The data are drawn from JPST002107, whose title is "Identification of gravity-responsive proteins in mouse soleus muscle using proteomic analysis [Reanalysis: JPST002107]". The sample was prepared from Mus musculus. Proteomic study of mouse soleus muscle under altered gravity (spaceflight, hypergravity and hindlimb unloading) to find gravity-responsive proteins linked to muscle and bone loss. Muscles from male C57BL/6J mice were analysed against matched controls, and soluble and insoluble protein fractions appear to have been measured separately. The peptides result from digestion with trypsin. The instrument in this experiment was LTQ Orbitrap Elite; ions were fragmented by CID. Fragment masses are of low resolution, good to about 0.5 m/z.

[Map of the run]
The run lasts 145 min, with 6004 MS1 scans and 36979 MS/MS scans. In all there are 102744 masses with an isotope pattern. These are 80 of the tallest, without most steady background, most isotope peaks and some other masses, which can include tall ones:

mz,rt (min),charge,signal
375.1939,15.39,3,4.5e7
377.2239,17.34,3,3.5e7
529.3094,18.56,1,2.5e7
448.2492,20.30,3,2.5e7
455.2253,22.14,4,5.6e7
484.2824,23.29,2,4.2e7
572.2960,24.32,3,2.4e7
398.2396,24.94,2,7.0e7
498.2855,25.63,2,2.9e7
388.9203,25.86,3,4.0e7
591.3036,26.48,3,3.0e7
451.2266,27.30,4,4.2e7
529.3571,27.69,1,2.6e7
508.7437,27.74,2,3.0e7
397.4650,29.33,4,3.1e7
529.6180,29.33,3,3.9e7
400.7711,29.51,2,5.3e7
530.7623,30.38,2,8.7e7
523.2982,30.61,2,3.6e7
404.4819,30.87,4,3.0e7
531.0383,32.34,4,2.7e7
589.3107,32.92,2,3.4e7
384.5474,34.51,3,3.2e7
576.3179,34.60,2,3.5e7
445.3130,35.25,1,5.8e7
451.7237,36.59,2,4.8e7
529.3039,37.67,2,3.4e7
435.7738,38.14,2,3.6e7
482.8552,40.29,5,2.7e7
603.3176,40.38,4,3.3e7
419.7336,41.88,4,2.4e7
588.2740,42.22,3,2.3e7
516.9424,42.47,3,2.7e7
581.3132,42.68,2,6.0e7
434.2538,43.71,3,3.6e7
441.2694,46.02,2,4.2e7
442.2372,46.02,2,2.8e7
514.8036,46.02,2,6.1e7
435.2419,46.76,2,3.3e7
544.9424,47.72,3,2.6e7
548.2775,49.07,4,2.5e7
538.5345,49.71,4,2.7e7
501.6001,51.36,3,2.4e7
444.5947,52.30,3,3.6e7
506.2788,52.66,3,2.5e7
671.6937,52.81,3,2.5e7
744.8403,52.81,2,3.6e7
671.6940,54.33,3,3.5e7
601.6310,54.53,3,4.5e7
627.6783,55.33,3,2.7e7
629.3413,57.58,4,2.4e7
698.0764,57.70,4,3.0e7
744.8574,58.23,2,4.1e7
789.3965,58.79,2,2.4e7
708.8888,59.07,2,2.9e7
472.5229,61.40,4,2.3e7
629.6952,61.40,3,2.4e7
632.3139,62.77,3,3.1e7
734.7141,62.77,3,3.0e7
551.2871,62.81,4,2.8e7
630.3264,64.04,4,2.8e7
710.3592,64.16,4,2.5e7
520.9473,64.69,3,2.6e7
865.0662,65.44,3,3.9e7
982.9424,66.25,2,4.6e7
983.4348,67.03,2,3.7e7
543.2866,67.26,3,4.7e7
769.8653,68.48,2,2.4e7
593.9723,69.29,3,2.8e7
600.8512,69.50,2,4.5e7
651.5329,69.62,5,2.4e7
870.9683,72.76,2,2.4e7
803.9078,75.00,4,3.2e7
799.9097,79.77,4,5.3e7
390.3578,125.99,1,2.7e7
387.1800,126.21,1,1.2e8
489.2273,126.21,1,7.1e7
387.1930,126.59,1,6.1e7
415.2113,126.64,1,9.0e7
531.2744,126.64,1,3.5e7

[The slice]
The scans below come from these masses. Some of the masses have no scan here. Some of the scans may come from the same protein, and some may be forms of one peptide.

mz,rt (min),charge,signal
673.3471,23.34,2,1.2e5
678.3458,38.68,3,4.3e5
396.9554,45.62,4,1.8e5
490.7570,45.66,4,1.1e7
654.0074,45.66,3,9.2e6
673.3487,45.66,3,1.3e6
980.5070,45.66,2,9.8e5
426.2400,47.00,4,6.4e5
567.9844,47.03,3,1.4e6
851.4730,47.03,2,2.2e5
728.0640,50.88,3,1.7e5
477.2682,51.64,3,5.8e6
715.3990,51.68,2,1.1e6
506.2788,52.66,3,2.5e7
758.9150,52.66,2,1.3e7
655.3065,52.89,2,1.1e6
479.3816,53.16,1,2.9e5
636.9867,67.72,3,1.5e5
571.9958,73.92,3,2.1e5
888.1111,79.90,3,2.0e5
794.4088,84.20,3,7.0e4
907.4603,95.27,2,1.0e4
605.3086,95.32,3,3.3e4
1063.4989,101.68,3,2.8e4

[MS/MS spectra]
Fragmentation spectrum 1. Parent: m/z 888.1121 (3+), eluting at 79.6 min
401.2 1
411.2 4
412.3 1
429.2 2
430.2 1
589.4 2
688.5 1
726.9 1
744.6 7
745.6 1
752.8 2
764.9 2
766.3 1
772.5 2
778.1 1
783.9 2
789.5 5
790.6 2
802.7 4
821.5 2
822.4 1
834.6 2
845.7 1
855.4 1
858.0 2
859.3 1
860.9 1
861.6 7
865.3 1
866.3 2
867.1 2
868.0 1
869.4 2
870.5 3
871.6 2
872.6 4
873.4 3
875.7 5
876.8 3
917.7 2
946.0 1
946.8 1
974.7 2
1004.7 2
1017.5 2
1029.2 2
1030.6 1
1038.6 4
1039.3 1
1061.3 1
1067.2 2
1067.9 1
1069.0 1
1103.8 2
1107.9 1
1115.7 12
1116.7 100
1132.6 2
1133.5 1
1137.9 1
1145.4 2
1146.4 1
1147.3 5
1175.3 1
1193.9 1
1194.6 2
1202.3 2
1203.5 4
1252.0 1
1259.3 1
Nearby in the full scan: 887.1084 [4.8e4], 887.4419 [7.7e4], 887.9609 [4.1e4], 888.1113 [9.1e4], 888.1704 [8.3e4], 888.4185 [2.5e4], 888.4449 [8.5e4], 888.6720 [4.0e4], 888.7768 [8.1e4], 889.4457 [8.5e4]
Explained peaks: nothing assigned
Putative IDs: no confident match

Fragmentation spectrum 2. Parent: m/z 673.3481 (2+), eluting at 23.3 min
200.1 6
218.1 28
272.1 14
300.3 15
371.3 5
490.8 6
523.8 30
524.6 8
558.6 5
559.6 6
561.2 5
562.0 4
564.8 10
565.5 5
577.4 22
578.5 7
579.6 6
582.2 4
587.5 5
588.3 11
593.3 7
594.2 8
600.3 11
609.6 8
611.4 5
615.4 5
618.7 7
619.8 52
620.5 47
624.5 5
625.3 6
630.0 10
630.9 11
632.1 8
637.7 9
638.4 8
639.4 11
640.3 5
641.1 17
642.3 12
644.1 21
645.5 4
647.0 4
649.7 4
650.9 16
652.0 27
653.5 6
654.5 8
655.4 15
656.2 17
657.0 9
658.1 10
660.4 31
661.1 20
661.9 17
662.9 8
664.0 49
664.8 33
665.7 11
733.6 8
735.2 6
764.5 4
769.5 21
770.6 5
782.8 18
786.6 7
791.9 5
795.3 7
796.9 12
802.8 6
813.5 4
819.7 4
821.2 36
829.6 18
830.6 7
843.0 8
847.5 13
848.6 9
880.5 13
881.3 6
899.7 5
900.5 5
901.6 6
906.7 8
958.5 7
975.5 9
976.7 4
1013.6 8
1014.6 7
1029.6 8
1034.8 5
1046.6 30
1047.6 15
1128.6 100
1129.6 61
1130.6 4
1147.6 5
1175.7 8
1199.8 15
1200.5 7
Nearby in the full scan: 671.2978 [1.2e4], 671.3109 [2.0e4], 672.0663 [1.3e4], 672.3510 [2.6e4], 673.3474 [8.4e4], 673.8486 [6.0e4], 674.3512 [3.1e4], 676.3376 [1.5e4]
Explained peaks:
* 218.1 = y2
* 300.3 = b2
* 371.3 = b3
* 523.8 = y9 2+
* 564.8 = b9 2+
* 577.4 = y5
* 578.5 = y5 13C
* 588.3 = y10 2+
* 600.3 = b10 2+
* 664.0 = parent-H2O 2+
* 733.6 = y6
* 769.5 = b6
* 770.6 = b6 13C
* 847.5 = y7
* 848.6 = y7 13C
* 958.5 = y8-NH3
* 975.5 = y8
* 976.7 = y8 13C
* 1013.6 = b8
* 1029.6 = y9-NH3
* 1046.6 = y9
* 1047.6 = y9 13C
* 1128.6 = b9
* 1129.6 = b9 13C
* 1175.7 = y10
Putative IDs:
#1 (cam)-IEAQNRPFDAK - medium, 80%
#2 anything else - very low, 20%
Protein: Myosin-2 (Myh2, G3UW82), if the peptide is right

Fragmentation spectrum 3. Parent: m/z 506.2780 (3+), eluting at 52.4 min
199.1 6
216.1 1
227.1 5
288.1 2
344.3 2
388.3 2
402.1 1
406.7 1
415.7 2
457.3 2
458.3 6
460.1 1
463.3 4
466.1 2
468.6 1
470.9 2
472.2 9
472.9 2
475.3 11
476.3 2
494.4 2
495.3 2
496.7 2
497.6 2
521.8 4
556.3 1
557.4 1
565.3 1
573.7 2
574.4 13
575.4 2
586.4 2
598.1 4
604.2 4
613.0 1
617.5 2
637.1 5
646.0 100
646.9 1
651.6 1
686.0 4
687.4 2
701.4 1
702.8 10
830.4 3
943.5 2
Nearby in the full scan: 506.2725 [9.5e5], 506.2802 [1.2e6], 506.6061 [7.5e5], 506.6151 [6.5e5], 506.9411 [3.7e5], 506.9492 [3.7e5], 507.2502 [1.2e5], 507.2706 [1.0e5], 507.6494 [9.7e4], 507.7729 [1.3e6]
Explained peaks:
* 199.1 = b2-NH3
* 415.7 = b7 2+
* 458.3 = y4-NH3
* 463.3 = b8-H2O 2+
* 472.2 = b8 2+
* 475.3 = y4
* 476.3 = y4 13C
* 574.4 = y5
* 575.4 = y5 13C
* 586.4 = b5
* 686.0 = b12 2+
* 830.4 = b7
Putative IDs:
#1 SKQLEDELVSLQK - high, 99%
Protein: Tropomyosin alpha-1 chain (Tpm1, P58771)

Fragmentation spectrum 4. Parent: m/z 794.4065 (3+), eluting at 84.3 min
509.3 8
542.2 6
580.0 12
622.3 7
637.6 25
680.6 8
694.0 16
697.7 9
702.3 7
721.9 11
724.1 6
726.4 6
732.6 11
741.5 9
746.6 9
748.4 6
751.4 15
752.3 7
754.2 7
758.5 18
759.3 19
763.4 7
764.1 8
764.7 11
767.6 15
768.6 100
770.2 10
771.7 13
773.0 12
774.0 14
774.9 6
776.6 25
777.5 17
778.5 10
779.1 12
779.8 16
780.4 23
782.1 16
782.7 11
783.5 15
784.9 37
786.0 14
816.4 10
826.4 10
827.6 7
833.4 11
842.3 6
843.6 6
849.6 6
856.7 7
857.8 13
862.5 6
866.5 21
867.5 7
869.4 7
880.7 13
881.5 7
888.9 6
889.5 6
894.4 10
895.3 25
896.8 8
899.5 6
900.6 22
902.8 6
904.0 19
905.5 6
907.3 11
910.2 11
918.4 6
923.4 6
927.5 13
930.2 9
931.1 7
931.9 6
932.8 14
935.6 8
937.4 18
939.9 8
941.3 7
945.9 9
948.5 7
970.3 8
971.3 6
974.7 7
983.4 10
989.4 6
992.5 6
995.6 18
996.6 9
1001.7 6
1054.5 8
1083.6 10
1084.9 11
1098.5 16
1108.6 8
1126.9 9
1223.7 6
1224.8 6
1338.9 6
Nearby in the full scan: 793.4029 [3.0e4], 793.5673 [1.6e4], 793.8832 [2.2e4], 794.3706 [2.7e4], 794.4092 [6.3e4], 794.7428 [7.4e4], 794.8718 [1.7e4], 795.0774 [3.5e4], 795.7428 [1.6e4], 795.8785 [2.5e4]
Explained peaks: nothing assigned
Putative IDs: unidentified

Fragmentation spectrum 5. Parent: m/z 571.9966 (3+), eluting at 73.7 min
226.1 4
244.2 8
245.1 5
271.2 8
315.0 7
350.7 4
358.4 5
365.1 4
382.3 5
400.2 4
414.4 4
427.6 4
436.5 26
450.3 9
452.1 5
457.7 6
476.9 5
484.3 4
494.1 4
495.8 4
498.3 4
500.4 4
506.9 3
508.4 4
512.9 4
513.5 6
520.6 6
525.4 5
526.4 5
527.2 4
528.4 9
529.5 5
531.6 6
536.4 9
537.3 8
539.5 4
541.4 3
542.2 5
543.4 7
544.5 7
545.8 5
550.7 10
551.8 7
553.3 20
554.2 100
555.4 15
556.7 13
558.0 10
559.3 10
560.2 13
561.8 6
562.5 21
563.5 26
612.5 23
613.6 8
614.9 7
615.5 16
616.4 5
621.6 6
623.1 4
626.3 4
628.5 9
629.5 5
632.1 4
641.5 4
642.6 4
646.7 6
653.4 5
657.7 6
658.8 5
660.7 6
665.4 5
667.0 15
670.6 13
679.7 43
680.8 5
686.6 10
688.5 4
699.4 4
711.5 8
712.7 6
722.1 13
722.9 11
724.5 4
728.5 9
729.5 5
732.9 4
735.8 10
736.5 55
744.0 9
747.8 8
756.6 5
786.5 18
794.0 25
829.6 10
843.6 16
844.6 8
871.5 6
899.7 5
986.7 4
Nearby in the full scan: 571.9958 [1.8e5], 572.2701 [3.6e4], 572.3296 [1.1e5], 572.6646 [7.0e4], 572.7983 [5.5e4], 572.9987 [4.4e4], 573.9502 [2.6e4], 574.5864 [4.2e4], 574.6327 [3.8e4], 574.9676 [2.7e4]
Explained peaks: nothing assigned
Putative IDs: unassigned

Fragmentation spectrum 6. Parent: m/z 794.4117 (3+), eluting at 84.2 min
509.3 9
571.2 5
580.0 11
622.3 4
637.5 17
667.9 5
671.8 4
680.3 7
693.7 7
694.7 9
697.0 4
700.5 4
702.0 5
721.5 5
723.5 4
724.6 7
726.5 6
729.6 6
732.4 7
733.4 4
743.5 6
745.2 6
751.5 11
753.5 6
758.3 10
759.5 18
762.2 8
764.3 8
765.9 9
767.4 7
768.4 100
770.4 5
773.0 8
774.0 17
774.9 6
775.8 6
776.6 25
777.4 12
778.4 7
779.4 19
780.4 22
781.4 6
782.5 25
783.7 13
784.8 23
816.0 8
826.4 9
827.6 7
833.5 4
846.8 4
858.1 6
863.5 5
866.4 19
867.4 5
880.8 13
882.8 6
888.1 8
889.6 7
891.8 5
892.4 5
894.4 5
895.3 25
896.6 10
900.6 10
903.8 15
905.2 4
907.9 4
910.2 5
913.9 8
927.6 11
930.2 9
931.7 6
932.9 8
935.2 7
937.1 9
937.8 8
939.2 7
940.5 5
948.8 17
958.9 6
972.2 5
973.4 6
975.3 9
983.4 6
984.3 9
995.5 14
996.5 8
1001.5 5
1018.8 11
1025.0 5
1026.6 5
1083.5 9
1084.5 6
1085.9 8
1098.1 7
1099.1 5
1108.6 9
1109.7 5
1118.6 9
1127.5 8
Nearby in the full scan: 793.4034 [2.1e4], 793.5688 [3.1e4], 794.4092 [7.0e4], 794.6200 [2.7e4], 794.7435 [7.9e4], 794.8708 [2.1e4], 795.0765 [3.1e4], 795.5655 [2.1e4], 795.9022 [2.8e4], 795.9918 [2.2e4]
Explained peaks:
* 509.3 = y4
* 580.0 = b10 2+
* 622.3 = y5
* 637.5 = b11 2+
* 751.5 = y6
* 758.3 = b13 2+
* 866.4 = y7
* 867.4 = y7 13C
* 880.8 = b15 2+
* 937.1 = b16 2+
* 995.5 = y8
* 996.5 = y8 13C
* 1018.8 = b17 2+
* 1108.6 = y9
* 1109.7 = y9 13C
Putative IDs:
#1 SVTKLEK(cam)SIDDLEDELYAQK - very low, 20%
#2 SVTK(cam)LEKSIDDLEDELYAQK - very low, 15%
#3 SVTKLE(cam)KSIDDLEDELYAQK - very low, 10%
#4 (cam)-SVTKLEKSIDDLEDELYAQK - very low, 10%
#5 anything else - low, 45%
Protein: Tropomyosin alpha-1 chain (Tpm1, P58771), if the peptide is right

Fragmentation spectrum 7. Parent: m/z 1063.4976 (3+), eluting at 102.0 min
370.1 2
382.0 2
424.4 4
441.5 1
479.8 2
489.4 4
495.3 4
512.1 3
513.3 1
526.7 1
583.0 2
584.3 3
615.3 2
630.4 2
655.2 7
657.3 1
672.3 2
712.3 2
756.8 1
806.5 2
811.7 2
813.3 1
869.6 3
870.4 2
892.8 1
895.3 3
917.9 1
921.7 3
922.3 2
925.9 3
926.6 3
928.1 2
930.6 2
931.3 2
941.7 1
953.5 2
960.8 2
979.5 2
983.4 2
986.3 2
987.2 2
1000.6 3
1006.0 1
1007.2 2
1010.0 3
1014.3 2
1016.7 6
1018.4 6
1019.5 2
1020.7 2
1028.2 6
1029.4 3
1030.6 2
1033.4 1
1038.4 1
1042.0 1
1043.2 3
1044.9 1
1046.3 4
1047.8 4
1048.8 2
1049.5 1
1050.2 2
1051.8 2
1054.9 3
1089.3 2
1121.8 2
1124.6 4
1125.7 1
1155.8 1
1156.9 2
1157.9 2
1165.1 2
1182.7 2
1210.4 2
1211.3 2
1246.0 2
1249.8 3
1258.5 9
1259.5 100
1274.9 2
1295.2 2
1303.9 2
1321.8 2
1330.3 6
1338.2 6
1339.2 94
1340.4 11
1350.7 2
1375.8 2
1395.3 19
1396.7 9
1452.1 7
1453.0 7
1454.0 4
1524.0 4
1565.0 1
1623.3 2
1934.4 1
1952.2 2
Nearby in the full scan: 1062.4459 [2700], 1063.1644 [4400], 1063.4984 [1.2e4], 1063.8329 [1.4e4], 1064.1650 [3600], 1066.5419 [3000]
Explained peaks: nothing assigned
Putative IDs: no reliable match

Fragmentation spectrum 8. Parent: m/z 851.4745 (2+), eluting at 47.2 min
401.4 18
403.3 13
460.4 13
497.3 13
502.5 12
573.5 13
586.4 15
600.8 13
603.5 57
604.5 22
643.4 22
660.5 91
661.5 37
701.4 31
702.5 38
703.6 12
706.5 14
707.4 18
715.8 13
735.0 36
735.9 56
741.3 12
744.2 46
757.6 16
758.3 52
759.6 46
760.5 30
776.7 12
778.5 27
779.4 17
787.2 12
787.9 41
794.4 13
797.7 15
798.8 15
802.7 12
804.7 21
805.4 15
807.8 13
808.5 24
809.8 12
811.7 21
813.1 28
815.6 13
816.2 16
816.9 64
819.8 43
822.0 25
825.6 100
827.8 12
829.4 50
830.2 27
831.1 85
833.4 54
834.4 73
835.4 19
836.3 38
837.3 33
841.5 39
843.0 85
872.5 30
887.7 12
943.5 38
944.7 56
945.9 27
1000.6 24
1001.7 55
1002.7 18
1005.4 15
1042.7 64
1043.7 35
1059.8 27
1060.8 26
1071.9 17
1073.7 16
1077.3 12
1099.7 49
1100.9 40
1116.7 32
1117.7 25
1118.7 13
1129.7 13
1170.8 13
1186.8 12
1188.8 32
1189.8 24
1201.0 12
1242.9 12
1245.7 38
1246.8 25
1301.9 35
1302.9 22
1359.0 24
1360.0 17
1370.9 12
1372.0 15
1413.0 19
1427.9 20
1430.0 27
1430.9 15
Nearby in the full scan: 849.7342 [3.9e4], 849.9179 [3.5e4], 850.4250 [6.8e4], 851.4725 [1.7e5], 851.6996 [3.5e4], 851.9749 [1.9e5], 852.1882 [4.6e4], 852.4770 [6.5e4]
Explained peaks:
* 401.4 = b3
* 403.3 = y3
* 497.3 = b4-NH3
* 586.4 = y5-NH3
* 603.5 = y5
* 604.5 = y5 13C
* 643.4 = b5
* 702.5 = y6
* 703.6 = y6 13C
* 758.3 = b6
* 815.6 = y7
* 944.7 = y8
* 1000.6 = b8
* 1059.8 = y9
* 1099.7 = b9
* 1186.8 = b10
* 1188.8 = y10
* 1189.8 = y10 13C
* 1301.9 = y11
* 1302.9 = y11 13C
* 1427.9 = b12
Putative IDs:
#1 (cam)-SKQLEDELVSLQKK - low, 55%
#2 SK(cam)QLEDELVSLQKK - very low, 15%
#3 SKQLEDELVSLQK(cam)K - very low, 5%
#4 anything else - very low, 25%
Protein: Tropomyosin alpha-1 chain (Tpm1, P58771), if the peptide is right

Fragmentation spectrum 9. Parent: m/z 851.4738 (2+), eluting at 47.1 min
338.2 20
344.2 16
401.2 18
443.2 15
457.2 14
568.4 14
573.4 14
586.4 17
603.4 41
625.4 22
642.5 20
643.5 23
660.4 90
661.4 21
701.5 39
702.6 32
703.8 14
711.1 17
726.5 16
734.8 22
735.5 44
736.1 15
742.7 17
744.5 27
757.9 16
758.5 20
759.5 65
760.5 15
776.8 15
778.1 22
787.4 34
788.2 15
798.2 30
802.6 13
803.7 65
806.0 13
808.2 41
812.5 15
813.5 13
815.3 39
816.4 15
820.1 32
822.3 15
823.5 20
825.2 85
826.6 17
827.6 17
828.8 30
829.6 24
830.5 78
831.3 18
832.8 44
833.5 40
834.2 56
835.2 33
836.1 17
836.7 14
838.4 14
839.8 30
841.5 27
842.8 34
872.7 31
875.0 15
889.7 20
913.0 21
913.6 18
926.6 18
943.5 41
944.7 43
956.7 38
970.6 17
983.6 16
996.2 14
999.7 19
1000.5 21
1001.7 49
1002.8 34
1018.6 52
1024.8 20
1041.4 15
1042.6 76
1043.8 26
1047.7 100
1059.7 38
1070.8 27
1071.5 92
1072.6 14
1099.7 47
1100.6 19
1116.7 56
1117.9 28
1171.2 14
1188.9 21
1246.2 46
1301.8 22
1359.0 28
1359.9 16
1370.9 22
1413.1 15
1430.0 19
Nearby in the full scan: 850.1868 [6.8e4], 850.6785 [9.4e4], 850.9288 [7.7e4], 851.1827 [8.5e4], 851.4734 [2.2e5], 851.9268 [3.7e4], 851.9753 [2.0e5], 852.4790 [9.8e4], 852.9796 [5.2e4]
Compared with scan 3, this peptide measures about 185.12 Da heavier. The peaks in common include scan 3's b5 and b7. Shifted by that mass: scan 3's y4 to 660.4 (y5 here), y5 to 759.5 (y6 here).
Explained peaks:
* 344.2 = b3
* 457.2 = b4
* 568.4 = b5-H2O
* 573.4 = y4
* 586.4 = b5
* 642.5 = y5-H2O
* 660.4 = y5
* 661.4 = y5 13C
* 701.5 = b6
* 759.5 = y6
* 760.5 = y6 13C
* 808.2 = y13 2+
* 812.5 = b7-H2O
* 830.5 = b7
* 831.3 = b7 13C
* 842.8 = parent-H2O 2+
* 872.7 = y7
* 943.5 = b8
* 1001.7 = y8
* 1002.8 = y8 13C
* 1042.6 = b9
* 1043.8 = b9 13C
* 1116.7 = y9
* 1370.9 = b12
Putative IDs:
#1 SKQLEDELVSLQK(cam)K - fairly high, 85%
#2 anything else - very low, 15%
Protein: Tropomyosin alpha-1 chain (Tpm1, P58771)

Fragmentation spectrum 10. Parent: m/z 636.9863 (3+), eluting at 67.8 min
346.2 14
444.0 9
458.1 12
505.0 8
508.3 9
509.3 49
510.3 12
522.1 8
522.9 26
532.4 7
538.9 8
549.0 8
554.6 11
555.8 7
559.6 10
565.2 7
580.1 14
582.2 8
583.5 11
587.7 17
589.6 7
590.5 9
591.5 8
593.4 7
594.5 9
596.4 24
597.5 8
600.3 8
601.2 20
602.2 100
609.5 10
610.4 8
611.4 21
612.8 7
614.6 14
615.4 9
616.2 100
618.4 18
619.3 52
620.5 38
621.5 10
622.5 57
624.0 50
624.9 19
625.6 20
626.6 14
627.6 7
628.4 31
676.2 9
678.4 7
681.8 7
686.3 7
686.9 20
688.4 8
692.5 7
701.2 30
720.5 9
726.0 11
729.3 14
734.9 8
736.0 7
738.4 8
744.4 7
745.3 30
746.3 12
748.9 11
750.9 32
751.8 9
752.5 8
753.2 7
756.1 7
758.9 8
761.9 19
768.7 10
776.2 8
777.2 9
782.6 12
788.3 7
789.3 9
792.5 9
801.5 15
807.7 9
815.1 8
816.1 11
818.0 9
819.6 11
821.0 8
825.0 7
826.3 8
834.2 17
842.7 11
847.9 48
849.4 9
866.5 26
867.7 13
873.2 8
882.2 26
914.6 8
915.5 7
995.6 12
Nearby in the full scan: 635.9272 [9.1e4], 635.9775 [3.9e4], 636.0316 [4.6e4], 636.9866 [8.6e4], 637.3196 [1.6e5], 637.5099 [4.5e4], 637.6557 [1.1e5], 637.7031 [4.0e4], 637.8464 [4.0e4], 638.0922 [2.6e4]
Explained peaks:
* 346.2 = y3
* 458.1 = b8 2+ or b4
* 509.3 = y4
* 510.3 = y4 13C
* 580.1 = b10 2+
* 622.5 = y5
* 686.3 = b6
* 701.2 = b12 2+
* 782.6 = b13 2+
* 801.5 = b7
* 818.0 = b14 2+
* 834.2 = y14 2+
* 866.5 = y7
* 882.2 = b15 2+
* 914.6 = b8
* 995.6 = y8
Putative IDs:
#1 LEKSIDDLEDELYAQK - high, 99%
Protein: Tropomyosin alpha-1 chain (Tpm1, P58771)

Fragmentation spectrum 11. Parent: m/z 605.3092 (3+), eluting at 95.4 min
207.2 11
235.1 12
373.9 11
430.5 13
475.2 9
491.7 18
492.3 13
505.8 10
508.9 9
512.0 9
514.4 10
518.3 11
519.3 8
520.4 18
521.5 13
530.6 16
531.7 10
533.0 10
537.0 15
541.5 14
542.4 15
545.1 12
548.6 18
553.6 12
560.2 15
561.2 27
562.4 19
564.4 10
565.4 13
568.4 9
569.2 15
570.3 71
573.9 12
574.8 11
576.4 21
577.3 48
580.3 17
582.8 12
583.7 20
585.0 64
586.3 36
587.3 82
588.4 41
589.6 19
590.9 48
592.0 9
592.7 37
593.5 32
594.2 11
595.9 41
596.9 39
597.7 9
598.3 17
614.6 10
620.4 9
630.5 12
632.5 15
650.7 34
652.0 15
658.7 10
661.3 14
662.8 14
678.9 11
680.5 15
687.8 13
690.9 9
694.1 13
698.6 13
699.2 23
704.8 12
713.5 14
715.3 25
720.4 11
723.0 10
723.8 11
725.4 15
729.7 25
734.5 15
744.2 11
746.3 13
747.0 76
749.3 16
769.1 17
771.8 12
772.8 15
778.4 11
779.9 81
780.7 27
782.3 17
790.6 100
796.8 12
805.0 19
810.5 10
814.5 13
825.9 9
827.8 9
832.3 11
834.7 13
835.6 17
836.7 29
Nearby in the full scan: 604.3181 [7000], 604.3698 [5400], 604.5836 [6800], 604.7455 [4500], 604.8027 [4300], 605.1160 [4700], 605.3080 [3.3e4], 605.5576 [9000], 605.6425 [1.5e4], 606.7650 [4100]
Explained peaks:
* 235.1 = b2
* 577.3 = y9 2+
* 582.8 = b10 2+
* 661.3 = b6
* 698.6 = y11 2+
* 713.5 = b12 2+
* 747.0 = y12 2+
* 778.4 = y6
* 790.6 = y13 2+
* 832.3 = b7
* 835.6 = y7
Putative IDs:
#1 SFSPLEK(carb)FGQNFLEK - fairly high, 85%
#2 anything else - very low, 15%
Protein: Sarcalumenin (Srl, Q7TQ48)

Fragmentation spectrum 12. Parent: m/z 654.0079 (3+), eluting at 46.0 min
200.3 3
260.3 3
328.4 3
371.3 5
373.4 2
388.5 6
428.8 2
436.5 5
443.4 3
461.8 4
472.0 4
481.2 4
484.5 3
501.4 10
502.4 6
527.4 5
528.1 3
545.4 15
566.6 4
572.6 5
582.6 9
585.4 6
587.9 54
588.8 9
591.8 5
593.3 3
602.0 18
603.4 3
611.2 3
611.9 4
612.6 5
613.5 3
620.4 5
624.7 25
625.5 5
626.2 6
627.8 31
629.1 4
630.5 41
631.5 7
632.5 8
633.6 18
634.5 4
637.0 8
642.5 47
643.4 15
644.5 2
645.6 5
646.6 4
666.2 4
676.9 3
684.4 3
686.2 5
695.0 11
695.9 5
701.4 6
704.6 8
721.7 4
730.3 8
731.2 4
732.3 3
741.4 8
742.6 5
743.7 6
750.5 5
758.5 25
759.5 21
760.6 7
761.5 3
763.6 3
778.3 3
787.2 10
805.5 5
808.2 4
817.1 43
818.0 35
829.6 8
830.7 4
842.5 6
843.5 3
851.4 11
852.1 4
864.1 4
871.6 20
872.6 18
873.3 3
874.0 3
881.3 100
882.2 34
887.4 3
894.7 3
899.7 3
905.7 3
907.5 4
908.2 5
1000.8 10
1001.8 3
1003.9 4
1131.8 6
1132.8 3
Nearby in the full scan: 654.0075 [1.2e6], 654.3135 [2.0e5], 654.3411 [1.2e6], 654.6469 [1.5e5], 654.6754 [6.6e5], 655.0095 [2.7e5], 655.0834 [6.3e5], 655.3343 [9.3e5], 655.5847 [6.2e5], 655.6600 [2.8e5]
Explained peaks:
* 260.3 = y2
* 443.4 = b4
* 501.4 = y4
* 545.4 = b9 2+
* 587.9 = y14 3+
* 602.0 = b10 2+
* 624.7 = y15-H2O 3+ or y15-NH3 3+
* 630.5 = y5 or y10 2+
* 695.0 = y11 2+
* 701.4 = b6
* 730.3 = b12 2+
* 758.5 = y6
* 787.2 = b13 2+
* 817.1 = y13 2+
* 851.4 = b14 2+
* 871.6 = y7
* 881.3 = y14 2+
* 1000.8 = y8
* 1001.8 = y8 13C
Putative IDs:
#1 AQKDEEKMEIQEIQLK - high, 99%
Protein: Tropomyosin alpha-1 chain (Tpm1, P58771)

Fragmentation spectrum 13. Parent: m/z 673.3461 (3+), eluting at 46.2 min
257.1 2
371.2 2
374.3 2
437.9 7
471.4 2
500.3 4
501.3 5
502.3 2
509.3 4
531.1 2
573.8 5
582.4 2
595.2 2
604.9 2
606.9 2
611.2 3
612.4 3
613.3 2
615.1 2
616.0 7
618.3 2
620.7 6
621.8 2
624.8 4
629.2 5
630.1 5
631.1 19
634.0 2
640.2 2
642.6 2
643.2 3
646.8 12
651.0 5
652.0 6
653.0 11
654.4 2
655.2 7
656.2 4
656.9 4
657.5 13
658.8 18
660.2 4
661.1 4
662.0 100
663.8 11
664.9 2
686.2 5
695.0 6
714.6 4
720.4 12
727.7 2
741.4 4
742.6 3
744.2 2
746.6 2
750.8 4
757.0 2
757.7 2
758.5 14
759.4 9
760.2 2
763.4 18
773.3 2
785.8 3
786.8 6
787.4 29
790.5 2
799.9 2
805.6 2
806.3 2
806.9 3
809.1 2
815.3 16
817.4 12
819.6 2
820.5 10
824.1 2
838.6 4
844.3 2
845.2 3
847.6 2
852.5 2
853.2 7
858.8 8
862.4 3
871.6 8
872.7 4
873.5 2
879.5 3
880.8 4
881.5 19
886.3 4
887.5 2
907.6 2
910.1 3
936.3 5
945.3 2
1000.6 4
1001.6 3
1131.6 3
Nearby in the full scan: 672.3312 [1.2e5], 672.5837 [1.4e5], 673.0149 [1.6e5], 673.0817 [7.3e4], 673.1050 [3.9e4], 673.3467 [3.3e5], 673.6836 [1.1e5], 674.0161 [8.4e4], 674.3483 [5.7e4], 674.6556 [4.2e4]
Explained peaks:
* 631.1 = b10 2+
* 758.5 = y6
* 817.4 = y13 2+
* 871.6 = y7
* 872.7 = y7 13C
* 910.1 = y14 2+
* 1131.6 = y9
Putative IDs:
#1 AQK(cm)DEEKMEIQEIQLK - very low, 25%
#2 AQKDEEK(cm)MEIQEIQLK - very low, 10%
#3 anything else - medium, 65%
Protein: Tropomyosin alpha-1 chain (Tpm1, P58771), if the peptide is right

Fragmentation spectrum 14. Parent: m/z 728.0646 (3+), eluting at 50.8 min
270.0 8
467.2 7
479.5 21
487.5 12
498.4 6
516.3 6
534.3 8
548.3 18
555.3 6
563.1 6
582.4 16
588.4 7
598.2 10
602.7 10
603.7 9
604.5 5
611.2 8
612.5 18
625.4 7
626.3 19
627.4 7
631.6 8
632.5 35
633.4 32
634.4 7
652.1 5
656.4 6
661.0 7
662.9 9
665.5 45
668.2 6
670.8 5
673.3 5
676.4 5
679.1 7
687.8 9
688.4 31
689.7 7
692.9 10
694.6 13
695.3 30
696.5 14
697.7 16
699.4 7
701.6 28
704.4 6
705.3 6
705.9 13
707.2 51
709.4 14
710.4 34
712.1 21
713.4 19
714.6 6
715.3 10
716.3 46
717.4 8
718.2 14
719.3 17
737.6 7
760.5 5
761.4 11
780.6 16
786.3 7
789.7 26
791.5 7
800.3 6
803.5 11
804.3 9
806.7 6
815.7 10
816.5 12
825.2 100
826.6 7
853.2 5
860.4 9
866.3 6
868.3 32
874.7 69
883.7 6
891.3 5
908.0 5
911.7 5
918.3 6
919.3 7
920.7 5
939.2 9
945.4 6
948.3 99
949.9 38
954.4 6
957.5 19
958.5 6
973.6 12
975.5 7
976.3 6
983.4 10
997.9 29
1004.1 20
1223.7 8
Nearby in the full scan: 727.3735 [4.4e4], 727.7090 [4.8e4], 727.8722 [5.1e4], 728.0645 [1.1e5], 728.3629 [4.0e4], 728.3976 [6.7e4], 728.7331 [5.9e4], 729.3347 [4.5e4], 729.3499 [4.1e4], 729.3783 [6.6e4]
Explained peaks:
* 516.3 = b5-H2O
* 534.3 = b5
* 548.3 = y10 2+
* 612.5 = y11 2+
* 632.5 = y17 3+
* 665.5 = y18 3+
* 676.4 = y12 2+
* 694.6 = y19 3+
* 761.4 = y7
* 789.7 = y14 2+
* 825.2 = y15 2+
* 860.4 = y8
* 874.7 = y16 2+
* 948.3 = y17 2+
* 997.9 = y18 2+
* 1223.7 = y11
Putative IDs:
#1 TSVFVAEPKESFVKGTIQSK - high, 99%
Protein: Myosin-2 (Myh2, G3UW82)

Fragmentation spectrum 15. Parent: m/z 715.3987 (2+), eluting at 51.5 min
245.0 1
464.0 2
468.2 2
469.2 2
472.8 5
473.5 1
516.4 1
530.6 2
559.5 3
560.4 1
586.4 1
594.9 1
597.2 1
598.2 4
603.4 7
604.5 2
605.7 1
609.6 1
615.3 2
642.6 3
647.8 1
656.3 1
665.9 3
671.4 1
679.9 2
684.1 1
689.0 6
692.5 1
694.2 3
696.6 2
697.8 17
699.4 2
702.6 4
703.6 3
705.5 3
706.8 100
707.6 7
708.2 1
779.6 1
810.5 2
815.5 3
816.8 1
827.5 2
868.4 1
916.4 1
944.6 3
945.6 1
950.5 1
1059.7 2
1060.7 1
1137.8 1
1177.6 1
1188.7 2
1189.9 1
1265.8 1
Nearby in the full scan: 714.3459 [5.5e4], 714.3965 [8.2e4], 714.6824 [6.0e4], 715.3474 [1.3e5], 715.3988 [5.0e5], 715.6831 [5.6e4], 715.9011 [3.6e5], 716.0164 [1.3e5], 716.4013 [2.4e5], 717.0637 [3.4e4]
Explained peaks:
* 468.2 = b4-H2O
* 469.2 = b4-NH3
* 472.8 = y8 2+
* 530.6 = y9 2+
* 598.2 = b5-NH3
* 603.4 = y5
* 604.5 = y5 13C
* 702.6 = y6
* 706.8 = parent-H2O 2+
* 815.5 = y7
* 944.6 = y8
* 945.6 = y8 13C
Putative IDs:
#1 QLEDELVSLQKK - high, 99%
Protein: Tropomyosin alpha-1 chain (Tpm1, P58771)

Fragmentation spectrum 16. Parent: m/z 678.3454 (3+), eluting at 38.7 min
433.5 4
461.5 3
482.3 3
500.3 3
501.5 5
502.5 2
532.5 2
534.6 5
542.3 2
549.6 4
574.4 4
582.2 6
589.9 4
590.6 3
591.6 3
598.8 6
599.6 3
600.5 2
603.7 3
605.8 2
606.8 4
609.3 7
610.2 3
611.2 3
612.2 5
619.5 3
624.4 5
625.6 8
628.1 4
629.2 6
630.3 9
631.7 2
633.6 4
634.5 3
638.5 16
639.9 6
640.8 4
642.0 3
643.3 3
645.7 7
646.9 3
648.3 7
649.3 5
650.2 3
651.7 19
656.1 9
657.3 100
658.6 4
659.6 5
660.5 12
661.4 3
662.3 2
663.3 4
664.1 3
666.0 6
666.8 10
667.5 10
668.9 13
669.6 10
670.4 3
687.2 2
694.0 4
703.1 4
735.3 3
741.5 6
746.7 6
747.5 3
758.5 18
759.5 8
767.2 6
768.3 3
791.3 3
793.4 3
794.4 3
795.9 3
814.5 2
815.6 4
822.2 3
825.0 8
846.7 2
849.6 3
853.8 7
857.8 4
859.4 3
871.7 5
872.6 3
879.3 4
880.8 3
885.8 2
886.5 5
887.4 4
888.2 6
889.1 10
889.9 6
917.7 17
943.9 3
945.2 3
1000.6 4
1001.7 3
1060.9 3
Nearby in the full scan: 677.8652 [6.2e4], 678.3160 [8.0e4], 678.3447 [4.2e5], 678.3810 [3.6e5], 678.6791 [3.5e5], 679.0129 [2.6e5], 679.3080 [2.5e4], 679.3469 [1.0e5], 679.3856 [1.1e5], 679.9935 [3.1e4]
Explained peaks:
* 500.3 = b4
* 630.3 = y5
* 638.5 = y10 2+ or b10 2+
* 758.5 = y6 or b6
* 825.0 = y13 2+
* 889.1 = y14 2+
* 1000.6 = y8
* 1001.7 = y8 13C
Putative IDs:
#1 (cam)-AQKDEEKM(ox)EIQEIQLK - low, 45%
#2 AQK(cam)DEEKM(ox)EIQEIQLK - very low, 25%
#3 anything else - very low, 30%
Protein: Tropomyosin alpha-1 chain (Tpm1, P58771), if the peptide is right

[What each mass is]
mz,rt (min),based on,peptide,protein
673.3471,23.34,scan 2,(cam)-IEAQNRPFDAK (uncertain),"Myh2, if the peptide is right"
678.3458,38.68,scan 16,(cam)-AQKDEEKM(ox)EIQEIQLK (only a guess),"Tpm1, if the peptide is right"
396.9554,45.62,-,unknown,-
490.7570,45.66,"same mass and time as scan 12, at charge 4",AQKDEEKMEIQEIQLK,Tpm1
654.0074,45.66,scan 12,AQKDEEKMEIQEIQLK,Tpm1
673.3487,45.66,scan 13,AQK(cm)DEEKMEIQEIQLK (only a guess),"Tpm1, if the peptide is right"
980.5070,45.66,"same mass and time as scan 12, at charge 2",AQKDEEKMEIQEIQLK,Tpm1
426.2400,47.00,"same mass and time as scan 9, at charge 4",SKQLEDELVSLQK(cam)K,Tpm1
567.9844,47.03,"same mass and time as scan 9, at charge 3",SKQLEDELVSLQK(cam)K,Tpm1
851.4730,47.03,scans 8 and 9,SKQLEDELVSLQK(cam)K,Tpm1
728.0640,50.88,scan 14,TSVFVAEPKESFVKGTIQSK,Myh2
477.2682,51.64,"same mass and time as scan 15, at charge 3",QLEDELVSLQKK,Tpm1
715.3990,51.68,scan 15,QLEDELVSLQKK,Tpm1
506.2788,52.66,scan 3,SKQLEDELVSLQK,Tpm1
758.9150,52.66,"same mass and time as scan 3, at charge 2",SKQLEDELVSLQK,Tpm1
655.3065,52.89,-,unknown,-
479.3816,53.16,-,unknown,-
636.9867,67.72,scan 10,LEKSIDDLEDELYAQK,Tpm1
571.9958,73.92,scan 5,unknown,-
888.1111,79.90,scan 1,unknown,-
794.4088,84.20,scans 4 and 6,SVTKLEK(cam)SIDDLEDELYAQK (only a guess),"Tpm1, if the peptide is right"
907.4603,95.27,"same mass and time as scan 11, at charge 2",SFSPLEK(carb)FGQNFLEK,Srl
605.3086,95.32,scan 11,SFSPLEK(carb)FGQNFLEK,Srl
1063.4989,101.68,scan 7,unknown,-

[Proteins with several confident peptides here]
- Scans 3, 9, 10, 12 and 15: 5 peptides of Tropomyosin alpha-1 chain (Tpm1, P58771). These scans cover residues 36-49, 134-149 and 249-264 of its 284 residues. Scans 6, 8, 13 and 16 may belong here too.